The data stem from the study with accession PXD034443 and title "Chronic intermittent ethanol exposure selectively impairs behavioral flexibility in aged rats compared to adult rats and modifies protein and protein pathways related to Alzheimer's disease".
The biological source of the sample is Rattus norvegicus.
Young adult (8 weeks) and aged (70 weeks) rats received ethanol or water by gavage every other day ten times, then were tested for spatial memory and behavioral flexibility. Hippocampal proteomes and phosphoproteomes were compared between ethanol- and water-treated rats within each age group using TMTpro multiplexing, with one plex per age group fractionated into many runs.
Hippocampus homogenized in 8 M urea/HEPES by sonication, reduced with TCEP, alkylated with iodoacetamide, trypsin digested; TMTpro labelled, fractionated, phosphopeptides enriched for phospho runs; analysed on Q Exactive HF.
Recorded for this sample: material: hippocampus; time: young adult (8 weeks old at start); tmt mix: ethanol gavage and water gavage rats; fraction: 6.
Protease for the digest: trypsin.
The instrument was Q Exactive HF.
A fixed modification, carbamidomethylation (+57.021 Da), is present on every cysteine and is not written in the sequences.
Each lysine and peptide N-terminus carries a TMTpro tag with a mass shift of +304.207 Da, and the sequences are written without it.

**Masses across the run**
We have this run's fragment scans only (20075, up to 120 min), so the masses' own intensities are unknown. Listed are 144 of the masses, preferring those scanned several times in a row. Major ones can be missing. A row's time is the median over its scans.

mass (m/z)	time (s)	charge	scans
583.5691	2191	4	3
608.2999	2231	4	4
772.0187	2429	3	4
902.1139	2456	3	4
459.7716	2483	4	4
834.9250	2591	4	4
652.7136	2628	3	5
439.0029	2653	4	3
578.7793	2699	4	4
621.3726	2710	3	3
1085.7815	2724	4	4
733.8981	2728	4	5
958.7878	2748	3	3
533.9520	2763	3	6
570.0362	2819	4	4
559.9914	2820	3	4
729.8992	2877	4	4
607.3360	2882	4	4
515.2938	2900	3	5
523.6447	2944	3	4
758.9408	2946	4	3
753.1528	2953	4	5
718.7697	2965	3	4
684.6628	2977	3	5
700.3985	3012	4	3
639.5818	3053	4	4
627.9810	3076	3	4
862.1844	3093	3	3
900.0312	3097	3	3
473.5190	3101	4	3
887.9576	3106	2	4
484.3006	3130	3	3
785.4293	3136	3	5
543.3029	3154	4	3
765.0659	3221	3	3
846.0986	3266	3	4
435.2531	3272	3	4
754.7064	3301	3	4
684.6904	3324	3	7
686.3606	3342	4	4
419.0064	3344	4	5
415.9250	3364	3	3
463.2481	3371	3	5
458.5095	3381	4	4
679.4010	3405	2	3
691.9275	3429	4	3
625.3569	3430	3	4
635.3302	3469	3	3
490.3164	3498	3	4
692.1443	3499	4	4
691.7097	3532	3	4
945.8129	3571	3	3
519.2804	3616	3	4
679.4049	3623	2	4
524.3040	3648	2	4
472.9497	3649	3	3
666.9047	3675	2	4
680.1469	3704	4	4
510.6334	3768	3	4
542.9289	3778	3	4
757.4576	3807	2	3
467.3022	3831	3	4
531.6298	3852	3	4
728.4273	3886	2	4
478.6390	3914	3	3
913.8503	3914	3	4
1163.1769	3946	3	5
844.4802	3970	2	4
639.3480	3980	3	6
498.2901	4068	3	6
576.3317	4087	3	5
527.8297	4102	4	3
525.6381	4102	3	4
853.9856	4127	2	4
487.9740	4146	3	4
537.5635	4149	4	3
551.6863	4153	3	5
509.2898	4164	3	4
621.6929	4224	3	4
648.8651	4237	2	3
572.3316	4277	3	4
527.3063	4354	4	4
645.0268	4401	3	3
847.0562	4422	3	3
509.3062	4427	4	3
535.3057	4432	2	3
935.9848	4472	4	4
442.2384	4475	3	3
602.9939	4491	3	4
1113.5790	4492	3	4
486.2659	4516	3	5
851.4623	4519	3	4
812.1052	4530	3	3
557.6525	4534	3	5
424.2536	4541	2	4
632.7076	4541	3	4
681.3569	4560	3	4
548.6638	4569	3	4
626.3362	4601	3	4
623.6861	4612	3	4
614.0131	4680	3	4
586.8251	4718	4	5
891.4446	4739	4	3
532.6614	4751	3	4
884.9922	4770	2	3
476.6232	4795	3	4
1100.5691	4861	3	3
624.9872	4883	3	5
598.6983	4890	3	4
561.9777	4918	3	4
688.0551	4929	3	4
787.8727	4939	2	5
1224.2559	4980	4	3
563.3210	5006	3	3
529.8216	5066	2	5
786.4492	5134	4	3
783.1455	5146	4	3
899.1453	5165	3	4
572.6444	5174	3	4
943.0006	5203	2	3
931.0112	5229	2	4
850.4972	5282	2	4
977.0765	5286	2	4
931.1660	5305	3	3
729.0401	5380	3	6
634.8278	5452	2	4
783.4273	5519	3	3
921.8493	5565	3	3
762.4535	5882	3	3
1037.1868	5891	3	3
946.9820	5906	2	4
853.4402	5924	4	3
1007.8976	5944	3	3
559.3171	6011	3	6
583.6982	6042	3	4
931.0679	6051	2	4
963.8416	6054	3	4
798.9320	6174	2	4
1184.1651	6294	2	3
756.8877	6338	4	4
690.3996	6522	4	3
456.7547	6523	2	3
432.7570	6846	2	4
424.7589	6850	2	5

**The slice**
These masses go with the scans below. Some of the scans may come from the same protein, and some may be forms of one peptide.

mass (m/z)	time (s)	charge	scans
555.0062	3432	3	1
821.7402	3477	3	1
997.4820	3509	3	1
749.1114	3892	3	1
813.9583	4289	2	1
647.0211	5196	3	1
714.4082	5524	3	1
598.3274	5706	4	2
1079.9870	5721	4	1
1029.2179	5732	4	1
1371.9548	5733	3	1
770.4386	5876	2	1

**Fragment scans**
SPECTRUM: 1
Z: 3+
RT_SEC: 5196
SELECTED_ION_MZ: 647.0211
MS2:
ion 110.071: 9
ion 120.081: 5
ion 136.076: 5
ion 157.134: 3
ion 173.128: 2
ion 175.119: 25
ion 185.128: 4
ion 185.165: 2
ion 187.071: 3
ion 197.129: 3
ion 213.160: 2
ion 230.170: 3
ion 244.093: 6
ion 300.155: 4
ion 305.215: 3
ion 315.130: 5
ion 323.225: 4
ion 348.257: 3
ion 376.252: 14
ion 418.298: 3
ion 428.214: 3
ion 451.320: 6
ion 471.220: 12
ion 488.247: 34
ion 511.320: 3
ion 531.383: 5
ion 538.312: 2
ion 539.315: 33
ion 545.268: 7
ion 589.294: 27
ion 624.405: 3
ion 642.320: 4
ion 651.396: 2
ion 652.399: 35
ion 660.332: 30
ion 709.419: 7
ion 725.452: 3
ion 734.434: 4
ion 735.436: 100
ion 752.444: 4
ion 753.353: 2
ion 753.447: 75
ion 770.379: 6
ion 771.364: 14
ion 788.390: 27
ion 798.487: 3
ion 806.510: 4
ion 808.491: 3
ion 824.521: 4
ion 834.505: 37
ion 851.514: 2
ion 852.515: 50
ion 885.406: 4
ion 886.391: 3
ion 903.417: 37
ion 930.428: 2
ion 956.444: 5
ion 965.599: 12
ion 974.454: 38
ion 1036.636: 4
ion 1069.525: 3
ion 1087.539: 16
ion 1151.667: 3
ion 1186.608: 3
Interpretation: AYLTVLADQATPTN[+0.9840]R (confidence 0.95)
Source protein: Neurofascin (Nfasc, P97685)
Peak annotations:
136.08	immonium Y
157.13	internal LA-CO
175.12	y1
185.13	internal LA
185.17	internal VL-CO
187.07	internal AD
213.16	internal VL
244.09	internal DQ
300.16	internal LAD
305.22	cleaved tag
315.13	internal ADQ
348.26	a1
376.25	b1
428.21	internal LADQ
471.22	y4-NH3
488.25	y4
511.32	a2
539.32	b2
589.29	y5
624.41	a3
642.32	y6-H2O
652.40	b3
660.33	y6
725.45	a4
735.44	b4-H2O
753.45	b4
770.38	y7-H2O
771.36	y7-NH3
788.39	y7
824.52	a5
834.51	b5-H2O
852.52	b5
885.41	y8-H2O
886.39	y8-NH3
903.42	y8
956.44	y9-H2O
965.60	b6
974.45	y9
1036.64	b7
1069.53	y10-H2O
1087.54	y10
1151.67	b8
1186.61	y11

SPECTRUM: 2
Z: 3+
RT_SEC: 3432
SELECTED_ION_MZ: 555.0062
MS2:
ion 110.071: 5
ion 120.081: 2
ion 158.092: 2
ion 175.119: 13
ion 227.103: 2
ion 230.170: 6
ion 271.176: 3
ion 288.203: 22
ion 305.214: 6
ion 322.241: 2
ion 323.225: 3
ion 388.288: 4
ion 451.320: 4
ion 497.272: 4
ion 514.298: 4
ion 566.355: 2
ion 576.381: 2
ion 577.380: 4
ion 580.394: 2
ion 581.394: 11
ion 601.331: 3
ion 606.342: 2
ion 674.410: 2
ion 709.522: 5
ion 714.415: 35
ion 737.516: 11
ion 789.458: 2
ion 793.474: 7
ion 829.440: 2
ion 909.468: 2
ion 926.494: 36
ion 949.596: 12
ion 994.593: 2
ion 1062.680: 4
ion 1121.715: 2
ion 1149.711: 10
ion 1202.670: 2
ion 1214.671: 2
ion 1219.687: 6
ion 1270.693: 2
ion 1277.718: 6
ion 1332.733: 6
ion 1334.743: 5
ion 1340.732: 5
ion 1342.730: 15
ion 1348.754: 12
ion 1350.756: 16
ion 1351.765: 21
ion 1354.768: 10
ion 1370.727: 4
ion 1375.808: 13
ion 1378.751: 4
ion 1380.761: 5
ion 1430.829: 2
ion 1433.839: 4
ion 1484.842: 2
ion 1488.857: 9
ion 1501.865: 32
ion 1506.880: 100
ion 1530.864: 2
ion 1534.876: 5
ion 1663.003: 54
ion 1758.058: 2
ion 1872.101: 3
Interpretation: KPDLSPELR (confidence 0.99)
Source protein: Alpha-1-acid glycoprotein (Orm1, P02764)
Peak annotations:
158.09	y1-NH3
175.12	y1
271.18	y2-NH3
288.20	y2
305.21	cleaved tag
497.27	y4-NH3
514.30	y4
566.36	b5-H2O 2+
601.33	y5
709.52	a1
714.42	y6
737.52	b1
829.44	y7
909.47	y8-NH3
926.49	y8
949.60	b3
1062.68	b4
1121.72	a5
1149.71	b5
1375.81	b7
1663.00	precursor

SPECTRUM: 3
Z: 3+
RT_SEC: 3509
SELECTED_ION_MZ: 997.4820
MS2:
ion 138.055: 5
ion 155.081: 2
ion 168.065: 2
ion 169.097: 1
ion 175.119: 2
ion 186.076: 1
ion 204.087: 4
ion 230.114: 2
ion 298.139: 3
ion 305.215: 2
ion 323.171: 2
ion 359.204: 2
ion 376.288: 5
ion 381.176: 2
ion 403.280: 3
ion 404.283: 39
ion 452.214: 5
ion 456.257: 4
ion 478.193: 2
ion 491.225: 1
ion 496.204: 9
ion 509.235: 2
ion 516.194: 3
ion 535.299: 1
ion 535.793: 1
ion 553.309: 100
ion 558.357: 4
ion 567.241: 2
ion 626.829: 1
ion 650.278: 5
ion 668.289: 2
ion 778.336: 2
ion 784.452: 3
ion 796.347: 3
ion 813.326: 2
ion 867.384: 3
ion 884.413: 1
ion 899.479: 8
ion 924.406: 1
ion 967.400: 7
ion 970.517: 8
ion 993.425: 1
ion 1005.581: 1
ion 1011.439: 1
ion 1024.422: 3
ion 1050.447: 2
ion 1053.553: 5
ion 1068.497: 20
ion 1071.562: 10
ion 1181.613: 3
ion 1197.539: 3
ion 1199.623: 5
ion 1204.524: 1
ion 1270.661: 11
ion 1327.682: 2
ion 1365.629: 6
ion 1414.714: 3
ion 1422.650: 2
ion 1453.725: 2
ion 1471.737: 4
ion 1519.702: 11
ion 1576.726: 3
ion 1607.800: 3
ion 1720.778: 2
Interpretation: VPGPEDATQAGSGPGPAEPSSEDPPPSR (confidence 0.99)
Source protein: Egl nine homolog 1 (Egln1, P59722)
Peak annotations:
155.08	internal PG
169.10	internal PA
175.12	y1
230.11	internal TQ
298.14	internal PAE
305.22	cleaved tag
323.17	internal PGPA
359.20	y3
376.29	a1
381.18	internal PGPE
404.28	b1
452.21	internal PGPAE
456.26	y4
496.20	internal PGPED
516.19	internal PSSED
535.30	y5-H2O
553.31	y5
558.36	b3
567.24	internal PGPEDA
784.45	b5
867.38	y8-NH3
884.41	y8
899.48	b6
970.52	b7
1053.55	b8-H2O
1068.50	y10
1071.56	b8
1181.61	b9-H2O
1197.54	y11
1199.62	b9
1270.66	b10
1327.68	b11
1365.63	y13
1414.71	b12
1422.65	y14
1453.73	b13-H2O
1471.74	b13
1519.70	y15
1576.73	y16
1607.80	b15-H2O
1720.78	y18

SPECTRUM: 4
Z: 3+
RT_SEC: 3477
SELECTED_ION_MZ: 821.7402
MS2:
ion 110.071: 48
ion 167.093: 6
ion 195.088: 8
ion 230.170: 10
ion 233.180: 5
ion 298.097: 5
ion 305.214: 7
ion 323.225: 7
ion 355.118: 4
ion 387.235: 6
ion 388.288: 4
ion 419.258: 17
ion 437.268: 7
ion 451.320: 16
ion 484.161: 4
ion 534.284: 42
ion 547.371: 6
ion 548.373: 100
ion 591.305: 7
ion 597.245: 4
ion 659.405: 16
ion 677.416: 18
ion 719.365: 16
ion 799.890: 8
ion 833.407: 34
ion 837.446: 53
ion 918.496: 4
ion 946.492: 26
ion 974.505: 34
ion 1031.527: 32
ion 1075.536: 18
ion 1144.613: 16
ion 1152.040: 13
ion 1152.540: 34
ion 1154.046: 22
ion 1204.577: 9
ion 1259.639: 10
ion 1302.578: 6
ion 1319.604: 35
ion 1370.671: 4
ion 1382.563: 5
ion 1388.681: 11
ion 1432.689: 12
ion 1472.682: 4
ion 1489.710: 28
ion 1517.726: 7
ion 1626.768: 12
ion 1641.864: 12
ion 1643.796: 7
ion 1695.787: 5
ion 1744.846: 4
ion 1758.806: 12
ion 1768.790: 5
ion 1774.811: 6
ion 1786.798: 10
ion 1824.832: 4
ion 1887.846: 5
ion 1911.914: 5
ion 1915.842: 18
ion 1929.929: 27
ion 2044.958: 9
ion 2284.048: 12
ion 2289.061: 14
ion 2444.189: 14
Interpretation: NN[+0.9840]GQNLEEDLGHCEPK (confidence 0.99)
Source protein: GrpE protein homolog 1, mitochondrial (Grpel1, P97576)
Peak annotations:
110.07	immonium H
167.09	internal GH-CO
195.09	internal GH
298.10	internal HC
305.21	cleaved tag
355.12	internal GHC
419.26	b1
451.32	y1
484.16	internal GHCE
534.28	b2
548.37	y2
591.31	b3
659.41	y3-H2O
677.42	y3
719.37	b4
833.41	b5
837.45	y4
918.50	a6
946.49	b6
974.51	y5
1031.53	y6
1075.54	b7
1144.61	y7
1204.58	b8
1259.64	y8
1302.58	b9-NH3
1319.60	b9
1370.67	y9-H2O
1388.68	y9
1432.69	b10
1472.68	b11-NH3
1489.71	b11
1517.73	y10
1626.77	b12
1744.85	y12
1758.81	a13
1768.79	b13-H2O
1786.80	b13
1887.85	a14
1911.91	y14-H2O
1915.84	b14
1929.93	y14
2044.96	y15

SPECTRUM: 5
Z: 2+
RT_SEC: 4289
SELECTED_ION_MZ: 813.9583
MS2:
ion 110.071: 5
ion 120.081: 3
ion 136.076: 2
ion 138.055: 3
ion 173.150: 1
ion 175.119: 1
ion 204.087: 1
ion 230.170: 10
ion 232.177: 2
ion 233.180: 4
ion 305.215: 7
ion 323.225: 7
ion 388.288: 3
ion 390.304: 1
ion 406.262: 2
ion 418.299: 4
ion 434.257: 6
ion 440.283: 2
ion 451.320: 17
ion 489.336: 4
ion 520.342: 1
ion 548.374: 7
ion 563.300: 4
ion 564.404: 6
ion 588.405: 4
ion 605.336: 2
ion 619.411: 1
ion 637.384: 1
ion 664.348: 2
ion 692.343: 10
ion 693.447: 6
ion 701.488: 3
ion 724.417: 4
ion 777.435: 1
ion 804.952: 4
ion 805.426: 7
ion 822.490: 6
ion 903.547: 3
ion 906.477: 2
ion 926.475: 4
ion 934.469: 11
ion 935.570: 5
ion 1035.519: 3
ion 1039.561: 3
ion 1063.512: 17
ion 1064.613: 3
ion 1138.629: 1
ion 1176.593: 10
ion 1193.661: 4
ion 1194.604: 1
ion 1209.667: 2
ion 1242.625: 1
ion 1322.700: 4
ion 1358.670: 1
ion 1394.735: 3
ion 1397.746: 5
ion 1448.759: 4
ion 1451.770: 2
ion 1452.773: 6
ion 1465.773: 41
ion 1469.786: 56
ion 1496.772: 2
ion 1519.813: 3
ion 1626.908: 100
Interpretation: EEELEELK (confidence 0.99)
Source protein: NEFA-interacting nuclear protein NIP30 (Psme3ip1, Q6AY90)
Peak annotations:
305.22	cleaved tag
406.26	a1
434.26	b1
451.32	y1
563.30	b2
564.40	y2
664.35	a3
692.34	b3
693.45	y3
777.44	a4
804.95	precursor-H2O 2+
805.43	b4
822.49	y4
906.48	a5
934.47	b5
935.57	y5
1035.52	a6
1063.51	b6
1064.61	y6
1176.59	b7
1193.66	y7
1626.91	precursor

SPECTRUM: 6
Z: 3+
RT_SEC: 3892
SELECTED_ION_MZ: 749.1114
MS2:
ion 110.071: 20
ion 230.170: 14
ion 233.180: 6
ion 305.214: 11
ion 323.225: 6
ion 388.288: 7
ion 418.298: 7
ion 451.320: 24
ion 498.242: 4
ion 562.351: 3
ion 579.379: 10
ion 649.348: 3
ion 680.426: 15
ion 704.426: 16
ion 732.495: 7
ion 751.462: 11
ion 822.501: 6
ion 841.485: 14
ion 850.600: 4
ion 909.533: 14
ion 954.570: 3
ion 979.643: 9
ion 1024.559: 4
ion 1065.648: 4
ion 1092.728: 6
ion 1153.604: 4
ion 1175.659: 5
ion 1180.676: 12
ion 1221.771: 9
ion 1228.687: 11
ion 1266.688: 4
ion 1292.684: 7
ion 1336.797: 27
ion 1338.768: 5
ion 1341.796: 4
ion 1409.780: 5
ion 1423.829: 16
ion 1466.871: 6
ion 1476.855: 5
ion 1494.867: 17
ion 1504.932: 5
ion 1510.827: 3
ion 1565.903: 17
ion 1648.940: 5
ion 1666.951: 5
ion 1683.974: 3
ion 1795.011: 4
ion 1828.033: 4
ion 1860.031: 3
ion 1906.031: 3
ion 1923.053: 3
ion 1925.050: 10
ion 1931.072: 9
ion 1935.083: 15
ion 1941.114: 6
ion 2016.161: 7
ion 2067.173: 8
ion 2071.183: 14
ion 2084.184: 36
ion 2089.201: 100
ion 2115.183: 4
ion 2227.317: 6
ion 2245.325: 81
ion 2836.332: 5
Interpretation: LKELEDSAATQK (confidence 0.99)
Source protein: Monoacylglycerol lipase ABHD6 (Abhd6, Q5XI64)
Peak annotations:
305.21	cleaved tag
418.30	b1
451.32	y1
562.35	y2-NH3
579.38	y2
680.43	y3
751.46	y4
822.50	y5
850.60	b2
909.53	y6
979.64	b3
1024.56	y7
1092.73	b4
1153.60	y8
1221.77	b5
1266.69	y9
1336.80	b6
1423.83	b7
1466.87	a8
1476.86	b8-H2O
1494.87	b8
1565.90	b9
1648.94	b10-H2O
1666.95	b10
1795.01	b11
1828.03	y11
2245.33	precursor

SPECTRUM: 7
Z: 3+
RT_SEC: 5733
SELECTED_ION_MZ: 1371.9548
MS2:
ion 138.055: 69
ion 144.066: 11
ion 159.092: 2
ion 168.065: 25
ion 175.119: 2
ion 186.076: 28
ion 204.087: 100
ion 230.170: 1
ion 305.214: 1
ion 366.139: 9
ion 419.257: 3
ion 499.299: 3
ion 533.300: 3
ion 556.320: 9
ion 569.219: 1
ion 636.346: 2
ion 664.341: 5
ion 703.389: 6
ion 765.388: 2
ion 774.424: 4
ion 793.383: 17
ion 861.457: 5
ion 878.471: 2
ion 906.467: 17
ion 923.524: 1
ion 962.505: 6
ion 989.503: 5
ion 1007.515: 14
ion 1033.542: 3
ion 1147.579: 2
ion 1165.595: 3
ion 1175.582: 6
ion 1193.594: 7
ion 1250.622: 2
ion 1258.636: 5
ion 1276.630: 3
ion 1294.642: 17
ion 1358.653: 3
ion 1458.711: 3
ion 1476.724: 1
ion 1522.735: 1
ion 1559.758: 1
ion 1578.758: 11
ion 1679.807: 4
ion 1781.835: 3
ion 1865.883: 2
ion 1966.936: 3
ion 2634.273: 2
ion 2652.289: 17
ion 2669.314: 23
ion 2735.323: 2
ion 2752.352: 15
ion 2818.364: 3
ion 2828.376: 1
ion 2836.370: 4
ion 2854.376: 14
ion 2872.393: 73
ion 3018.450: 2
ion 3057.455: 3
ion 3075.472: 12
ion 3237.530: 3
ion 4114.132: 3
Interpretation: NNMEITWTPMN[+1444.5339]ATSAFGPNLR (confidence 0.90)
Source protein: Neurofascin (Nfasc, P97685)
Peak annotations:
138.06	HexNAc fragment oxonium
144.07	HexNAc fragment oxonium
159.09	immonium W
168.07	HexNAc-2H2O oxonium
175.12	y1
186.08	HexNAc-H2O oxonium
204.09	HexNAc oxonium
305.21	cleaved tag
366.14	HexHexNAc oxonium
419.26	b1
499.30	y4
533.30	b2
556.32	y5
636.35	a3
664.34	b3
703.39	y6
765.39	a4
774.42	y7
793.38	b4
861.46	y8
878.47	a5
906.47	b5
962.51	y9
989.50	b6-H2O
1007.52	b6
1033.54	y10
1147.58	y11
1165.60	a7
1175.58	b7-H2O
1193.59	b7
1276.63	b8-H2O
1294.64	b8
1358.65	y13-NH3
1458.71	y14-H2O
1476.72	y14
1522.74	b10
1966.94	b15
2669.31	Y0
2872.39	Y1
3018.45	Y1+Fuc
3075.47	Y2
3237.53	Y3

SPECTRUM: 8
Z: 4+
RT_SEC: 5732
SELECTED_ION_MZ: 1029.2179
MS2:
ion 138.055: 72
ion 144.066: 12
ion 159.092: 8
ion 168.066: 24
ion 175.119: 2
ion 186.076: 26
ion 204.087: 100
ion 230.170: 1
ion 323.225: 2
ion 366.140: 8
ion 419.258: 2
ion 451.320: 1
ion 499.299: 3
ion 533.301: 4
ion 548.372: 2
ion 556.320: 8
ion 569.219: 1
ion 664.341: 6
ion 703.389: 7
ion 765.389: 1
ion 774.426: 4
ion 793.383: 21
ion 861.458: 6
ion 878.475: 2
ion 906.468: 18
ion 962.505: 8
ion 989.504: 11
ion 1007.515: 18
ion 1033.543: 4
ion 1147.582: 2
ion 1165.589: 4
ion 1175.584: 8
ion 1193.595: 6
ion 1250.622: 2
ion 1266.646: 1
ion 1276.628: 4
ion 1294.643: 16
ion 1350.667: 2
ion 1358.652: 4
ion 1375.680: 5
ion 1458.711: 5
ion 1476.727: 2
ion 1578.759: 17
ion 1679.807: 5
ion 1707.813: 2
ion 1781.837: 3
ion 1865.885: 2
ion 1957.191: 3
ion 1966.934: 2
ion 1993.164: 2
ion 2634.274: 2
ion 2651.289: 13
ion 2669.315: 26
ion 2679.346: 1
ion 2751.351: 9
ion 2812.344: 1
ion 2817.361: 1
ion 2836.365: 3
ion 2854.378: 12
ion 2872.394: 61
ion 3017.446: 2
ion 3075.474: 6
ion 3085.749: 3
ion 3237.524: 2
Interpretation: NNMEITWTPMNATSAFGPNLR with an N-glycan of about 1445 Da, composition not settled (confidence 0.90)
Source protein: Neurofascin (Nfasc, P97685)
Peak annotations:
138.06	HexNAc fragment oxonium
144.07	HexNAc fragment oxonium
159.09	immonium W
168.07	HexNAc-2H2O oxonium
175.12	y1
186.08	HexNAc-H2O oxonium
204.09	HexNAc oxonium
366.14	HexHexNAc oxonium
419.26	b1
499.30	y4
533.30	b2
556.32	y5
664.34	b3
703.39	y6
765.39	a4
774.43	y7
793.38	b4
861.46	y8
878.48	a5
906.47	b5
962.51	y9
989.50	b6-H2O
1007.52	b6
1033.54	y10
1147.58	y11
1175.58	b7-H2O
1193.60	b7
1266.65	a8
1276.63	b8-H2O
1294.64	b8
1358.65	y13-NH3
1375.68	y13
1458.71	y14-H2O
1476.73	y14
1707.81	b12
1966.93	b15
2669.32	Y0
2872.39	Y1
3075.47	Y2
3237.52	Y3

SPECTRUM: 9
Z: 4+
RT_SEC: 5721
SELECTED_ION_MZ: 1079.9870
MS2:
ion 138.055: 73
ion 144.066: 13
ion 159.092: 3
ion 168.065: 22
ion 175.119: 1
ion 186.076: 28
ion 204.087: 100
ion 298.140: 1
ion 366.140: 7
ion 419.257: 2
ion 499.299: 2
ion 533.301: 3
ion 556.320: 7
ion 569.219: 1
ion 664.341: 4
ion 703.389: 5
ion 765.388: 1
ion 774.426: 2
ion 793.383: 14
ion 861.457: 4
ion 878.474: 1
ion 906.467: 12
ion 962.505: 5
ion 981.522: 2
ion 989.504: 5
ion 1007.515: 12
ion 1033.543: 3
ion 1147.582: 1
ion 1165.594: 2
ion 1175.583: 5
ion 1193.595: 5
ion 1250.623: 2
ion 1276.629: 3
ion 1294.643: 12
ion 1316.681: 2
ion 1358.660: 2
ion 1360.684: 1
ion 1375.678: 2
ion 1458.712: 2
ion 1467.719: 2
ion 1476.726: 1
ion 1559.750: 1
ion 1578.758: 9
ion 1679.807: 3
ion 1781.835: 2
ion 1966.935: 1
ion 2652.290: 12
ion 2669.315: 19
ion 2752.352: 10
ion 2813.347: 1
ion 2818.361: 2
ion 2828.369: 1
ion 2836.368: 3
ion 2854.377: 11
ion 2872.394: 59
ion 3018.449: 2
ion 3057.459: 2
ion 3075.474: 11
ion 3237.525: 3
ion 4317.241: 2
Interpretation: NNMEITWTPMN[+1647.6132]ATSAFGPNLR (confidence 0.90)
Source protein: Neurofascin (Nfasc, P97685)
Peak annotations:
138.06	HexNAc fragment oxonium
144.07	HexNAc fragment oxonium
159.09	immonium W
168.07	HexNAc-2H2O oxonium
175.12	y1
186.08	HexNAc-H2O oxonium
204.09	HexNAc oxonium
366.14	HexHexNAc oxonium
419.26	b1
499.30	y4
533.30	b2
556.32	y5
664.34	b3
703.39	y6
765.39	a4
774.43	y7
793.38	b4
861.46	y8
878.47	a5
906.47	b5
962.51	y9
989.50	b6-H2O
1007.52	b6
1033.54	y10
1147.58	y11
1165.59	a7
1175.58	b7-H2O
1193.60	b7
1276.63	b8-H2O
1294.64	b8
1358.66	y13-NH3
1375.68	y13
1458.71	y14-H2O
1476.73	y14
1966.94	b15
2669.32	Y0
2872.39	Y1
3018.45	Y1+Fuc
3075.47	Y2
3237.53	Y3

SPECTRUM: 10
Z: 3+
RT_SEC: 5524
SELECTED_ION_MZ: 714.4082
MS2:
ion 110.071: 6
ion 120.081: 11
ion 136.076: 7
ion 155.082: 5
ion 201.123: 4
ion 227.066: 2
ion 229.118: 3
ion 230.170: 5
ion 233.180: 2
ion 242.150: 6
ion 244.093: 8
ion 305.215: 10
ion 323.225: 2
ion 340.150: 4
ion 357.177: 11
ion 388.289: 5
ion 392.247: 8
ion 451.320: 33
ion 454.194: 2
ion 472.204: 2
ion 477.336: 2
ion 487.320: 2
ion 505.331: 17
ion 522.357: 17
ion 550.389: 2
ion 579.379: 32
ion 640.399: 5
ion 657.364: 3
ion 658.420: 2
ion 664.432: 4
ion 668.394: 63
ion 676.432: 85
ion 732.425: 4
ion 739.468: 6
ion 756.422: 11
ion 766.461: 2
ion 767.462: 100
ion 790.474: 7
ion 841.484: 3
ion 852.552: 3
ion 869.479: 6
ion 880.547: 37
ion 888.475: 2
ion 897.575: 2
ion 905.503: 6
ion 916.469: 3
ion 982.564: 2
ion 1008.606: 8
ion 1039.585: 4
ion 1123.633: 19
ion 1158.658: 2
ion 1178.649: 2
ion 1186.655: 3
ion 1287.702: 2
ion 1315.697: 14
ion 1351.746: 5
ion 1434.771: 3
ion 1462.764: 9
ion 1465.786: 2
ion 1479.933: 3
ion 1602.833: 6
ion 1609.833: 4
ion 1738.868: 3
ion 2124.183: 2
Interpretation: SIYVLQDLDNPGAK (confidence 0.99)
Source protein: X-ray repair cross-complementing protein 6 (G22p1, Q8VIB1)
Peak annotations:
136.08	immonium Y
155.08	internal PG
201.12	internal DL-CO
229.12	internal DL
242.15	internal LQ
244.09	internal QD
305.22	cleaved tag
357.18	internal LQD
392.25	b1
451.32	y1
472.20	internal QDLD
477.34	a2
487.32	b2-H2O
505.33	b2
522.36	y2
579.38	y3
640.40	a3
658.42	y4-H2O
668.39	b3
676.43	y4
739.47	a4
767.46	b4
790.47	y5
852.55	a5
880.55	b5
888.48	y6-NH3
905.50	y6
1008.61	b6
1123.63	b7
1351.75	b9
1465.79	b10
1602.83	b12-NH3

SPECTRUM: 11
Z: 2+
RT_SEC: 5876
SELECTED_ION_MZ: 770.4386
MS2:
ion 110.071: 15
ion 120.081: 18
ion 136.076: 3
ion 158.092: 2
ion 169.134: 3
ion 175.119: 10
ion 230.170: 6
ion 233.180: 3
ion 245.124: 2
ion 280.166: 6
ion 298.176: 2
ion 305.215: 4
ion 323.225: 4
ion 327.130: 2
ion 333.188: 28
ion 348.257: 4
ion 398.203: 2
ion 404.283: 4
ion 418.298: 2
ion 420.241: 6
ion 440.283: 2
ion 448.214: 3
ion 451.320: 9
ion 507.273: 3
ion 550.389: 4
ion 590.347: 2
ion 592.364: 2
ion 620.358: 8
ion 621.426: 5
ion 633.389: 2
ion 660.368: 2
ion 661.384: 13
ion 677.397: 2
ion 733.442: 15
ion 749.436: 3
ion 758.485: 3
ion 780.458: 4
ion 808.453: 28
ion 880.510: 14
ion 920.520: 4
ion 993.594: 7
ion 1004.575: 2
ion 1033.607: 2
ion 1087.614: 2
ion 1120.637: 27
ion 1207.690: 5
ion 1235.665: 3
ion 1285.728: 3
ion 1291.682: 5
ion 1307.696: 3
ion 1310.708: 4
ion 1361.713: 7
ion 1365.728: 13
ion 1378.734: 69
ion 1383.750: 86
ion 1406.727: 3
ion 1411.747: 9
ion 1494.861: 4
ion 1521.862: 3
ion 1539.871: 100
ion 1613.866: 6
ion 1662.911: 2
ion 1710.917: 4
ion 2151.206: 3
Interpretation: DSLIFLVDASR (confidence 0.99)
Source protein: X-ray repair cross-complementing protein 6 (G22p1, Q8VIB1)
Peak annotations:
120.08	immonium F
158.09	y1-NH3
175.12	y1
245.12	y2-NH3
305.22	cleaved tag
333.19	y3
420.24	b1
448.21	y4
507.27	b2
592.36	a3
620.36	b3
660.37	y6
733.44	b4
880.51	b5
920.52	y8
993.59	b6
1033.61	y9
1120.64	y10
1207.69	b8
1539.87	precursor

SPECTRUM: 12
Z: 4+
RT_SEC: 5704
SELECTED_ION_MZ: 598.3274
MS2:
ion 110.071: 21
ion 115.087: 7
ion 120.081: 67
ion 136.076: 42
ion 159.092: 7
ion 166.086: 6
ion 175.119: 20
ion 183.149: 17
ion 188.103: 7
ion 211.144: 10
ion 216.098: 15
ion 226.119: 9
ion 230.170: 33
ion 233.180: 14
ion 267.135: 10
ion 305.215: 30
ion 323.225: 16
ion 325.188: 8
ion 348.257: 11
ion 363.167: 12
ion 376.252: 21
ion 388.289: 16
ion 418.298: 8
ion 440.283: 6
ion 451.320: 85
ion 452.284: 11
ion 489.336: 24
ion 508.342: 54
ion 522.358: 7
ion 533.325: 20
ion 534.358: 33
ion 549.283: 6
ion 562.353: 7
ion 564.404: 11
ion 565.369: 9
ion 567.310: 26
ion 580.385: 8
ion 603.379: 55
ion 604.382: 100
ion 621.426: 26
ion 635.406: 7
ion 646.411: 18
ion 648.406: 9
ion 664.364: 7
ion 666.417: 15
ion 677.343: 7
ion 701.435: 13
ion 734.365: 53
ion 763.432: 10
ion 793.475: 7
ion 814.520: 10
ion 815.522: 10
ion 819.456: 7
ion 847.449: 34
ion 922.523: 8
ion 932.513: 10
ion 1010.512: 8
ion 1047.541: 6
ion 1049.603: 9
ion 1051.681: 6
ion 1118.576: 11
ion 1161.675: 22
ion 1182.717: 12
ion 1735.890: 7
Interpretation: EDQGIYTCVATNILGK (confidence 0.99)
Source protein: Neurofascin (Nfasc, P97685)
Peak annotations:
136.08	immonium Y
305.22	cleaved tag
451.32	y1
508.34	y2
549.28	b2
621.43	y3
677.34	b3
734.37	b4
819.46	a5
847.45	b5
1010.51	b6

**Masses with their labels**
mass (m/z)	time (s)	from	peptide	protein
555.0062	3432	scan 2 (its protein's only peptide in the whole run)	KPDLSPELR	Orm1 (rests on one peptide)
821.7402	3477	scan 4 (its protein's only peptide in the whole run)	NN[+0.9840]GQNLEEDLGHCEPK	Grpel1 (rests on one peptide)
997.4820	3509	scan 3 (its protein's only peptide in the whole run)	VPGPEDATQAGSGPGPAEPSSEDPPPSR	Egln1 (rests on one peptide)
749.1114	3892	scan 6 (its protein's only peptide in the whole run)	LKELEDSAATQK	Abhd6 (rests on one peptide)
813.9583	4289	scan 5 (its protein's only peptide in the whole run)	EEELEELK	Psme3ip1 (rests on one peptide)
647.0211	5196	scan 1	AYLTVLADQATPTN[+0.9840]R	Nfasc
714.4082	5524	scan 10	SIYVLQDLDNPGAK	G22p1
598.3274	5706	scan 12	EDQGIYTCVATNILGK	Nfasc
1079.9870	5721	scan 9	NNMEITWTPMN[+1647.6132]ATSAFGPNLR	Nfasc
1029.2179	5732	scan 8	NNMEITWTPMNATSAFGPNLR with an N-glycan of about 1445 Da, composition not settled	Nfasc
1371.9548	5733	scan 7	NNMEITWTPMN[+1444.5339]ATSAFGPNLR	Nfasc
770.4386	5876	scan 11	DSLIFLVDASR	G22p1

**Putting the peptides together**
- Scans 1, 7, 8, 9 and 12: 3 peptides of Neurofascin (Nfasc, P97685). These scans cover residues 494-509, 605-619 and 742-762 of its 1240 residues.
- Scans 10 and 11: 2 peptides of X-ray repair cross-complementing protein 6 (G22p1, Q8VIB1). These scans cover residues 34-44 and 99-112 of its 609 residues.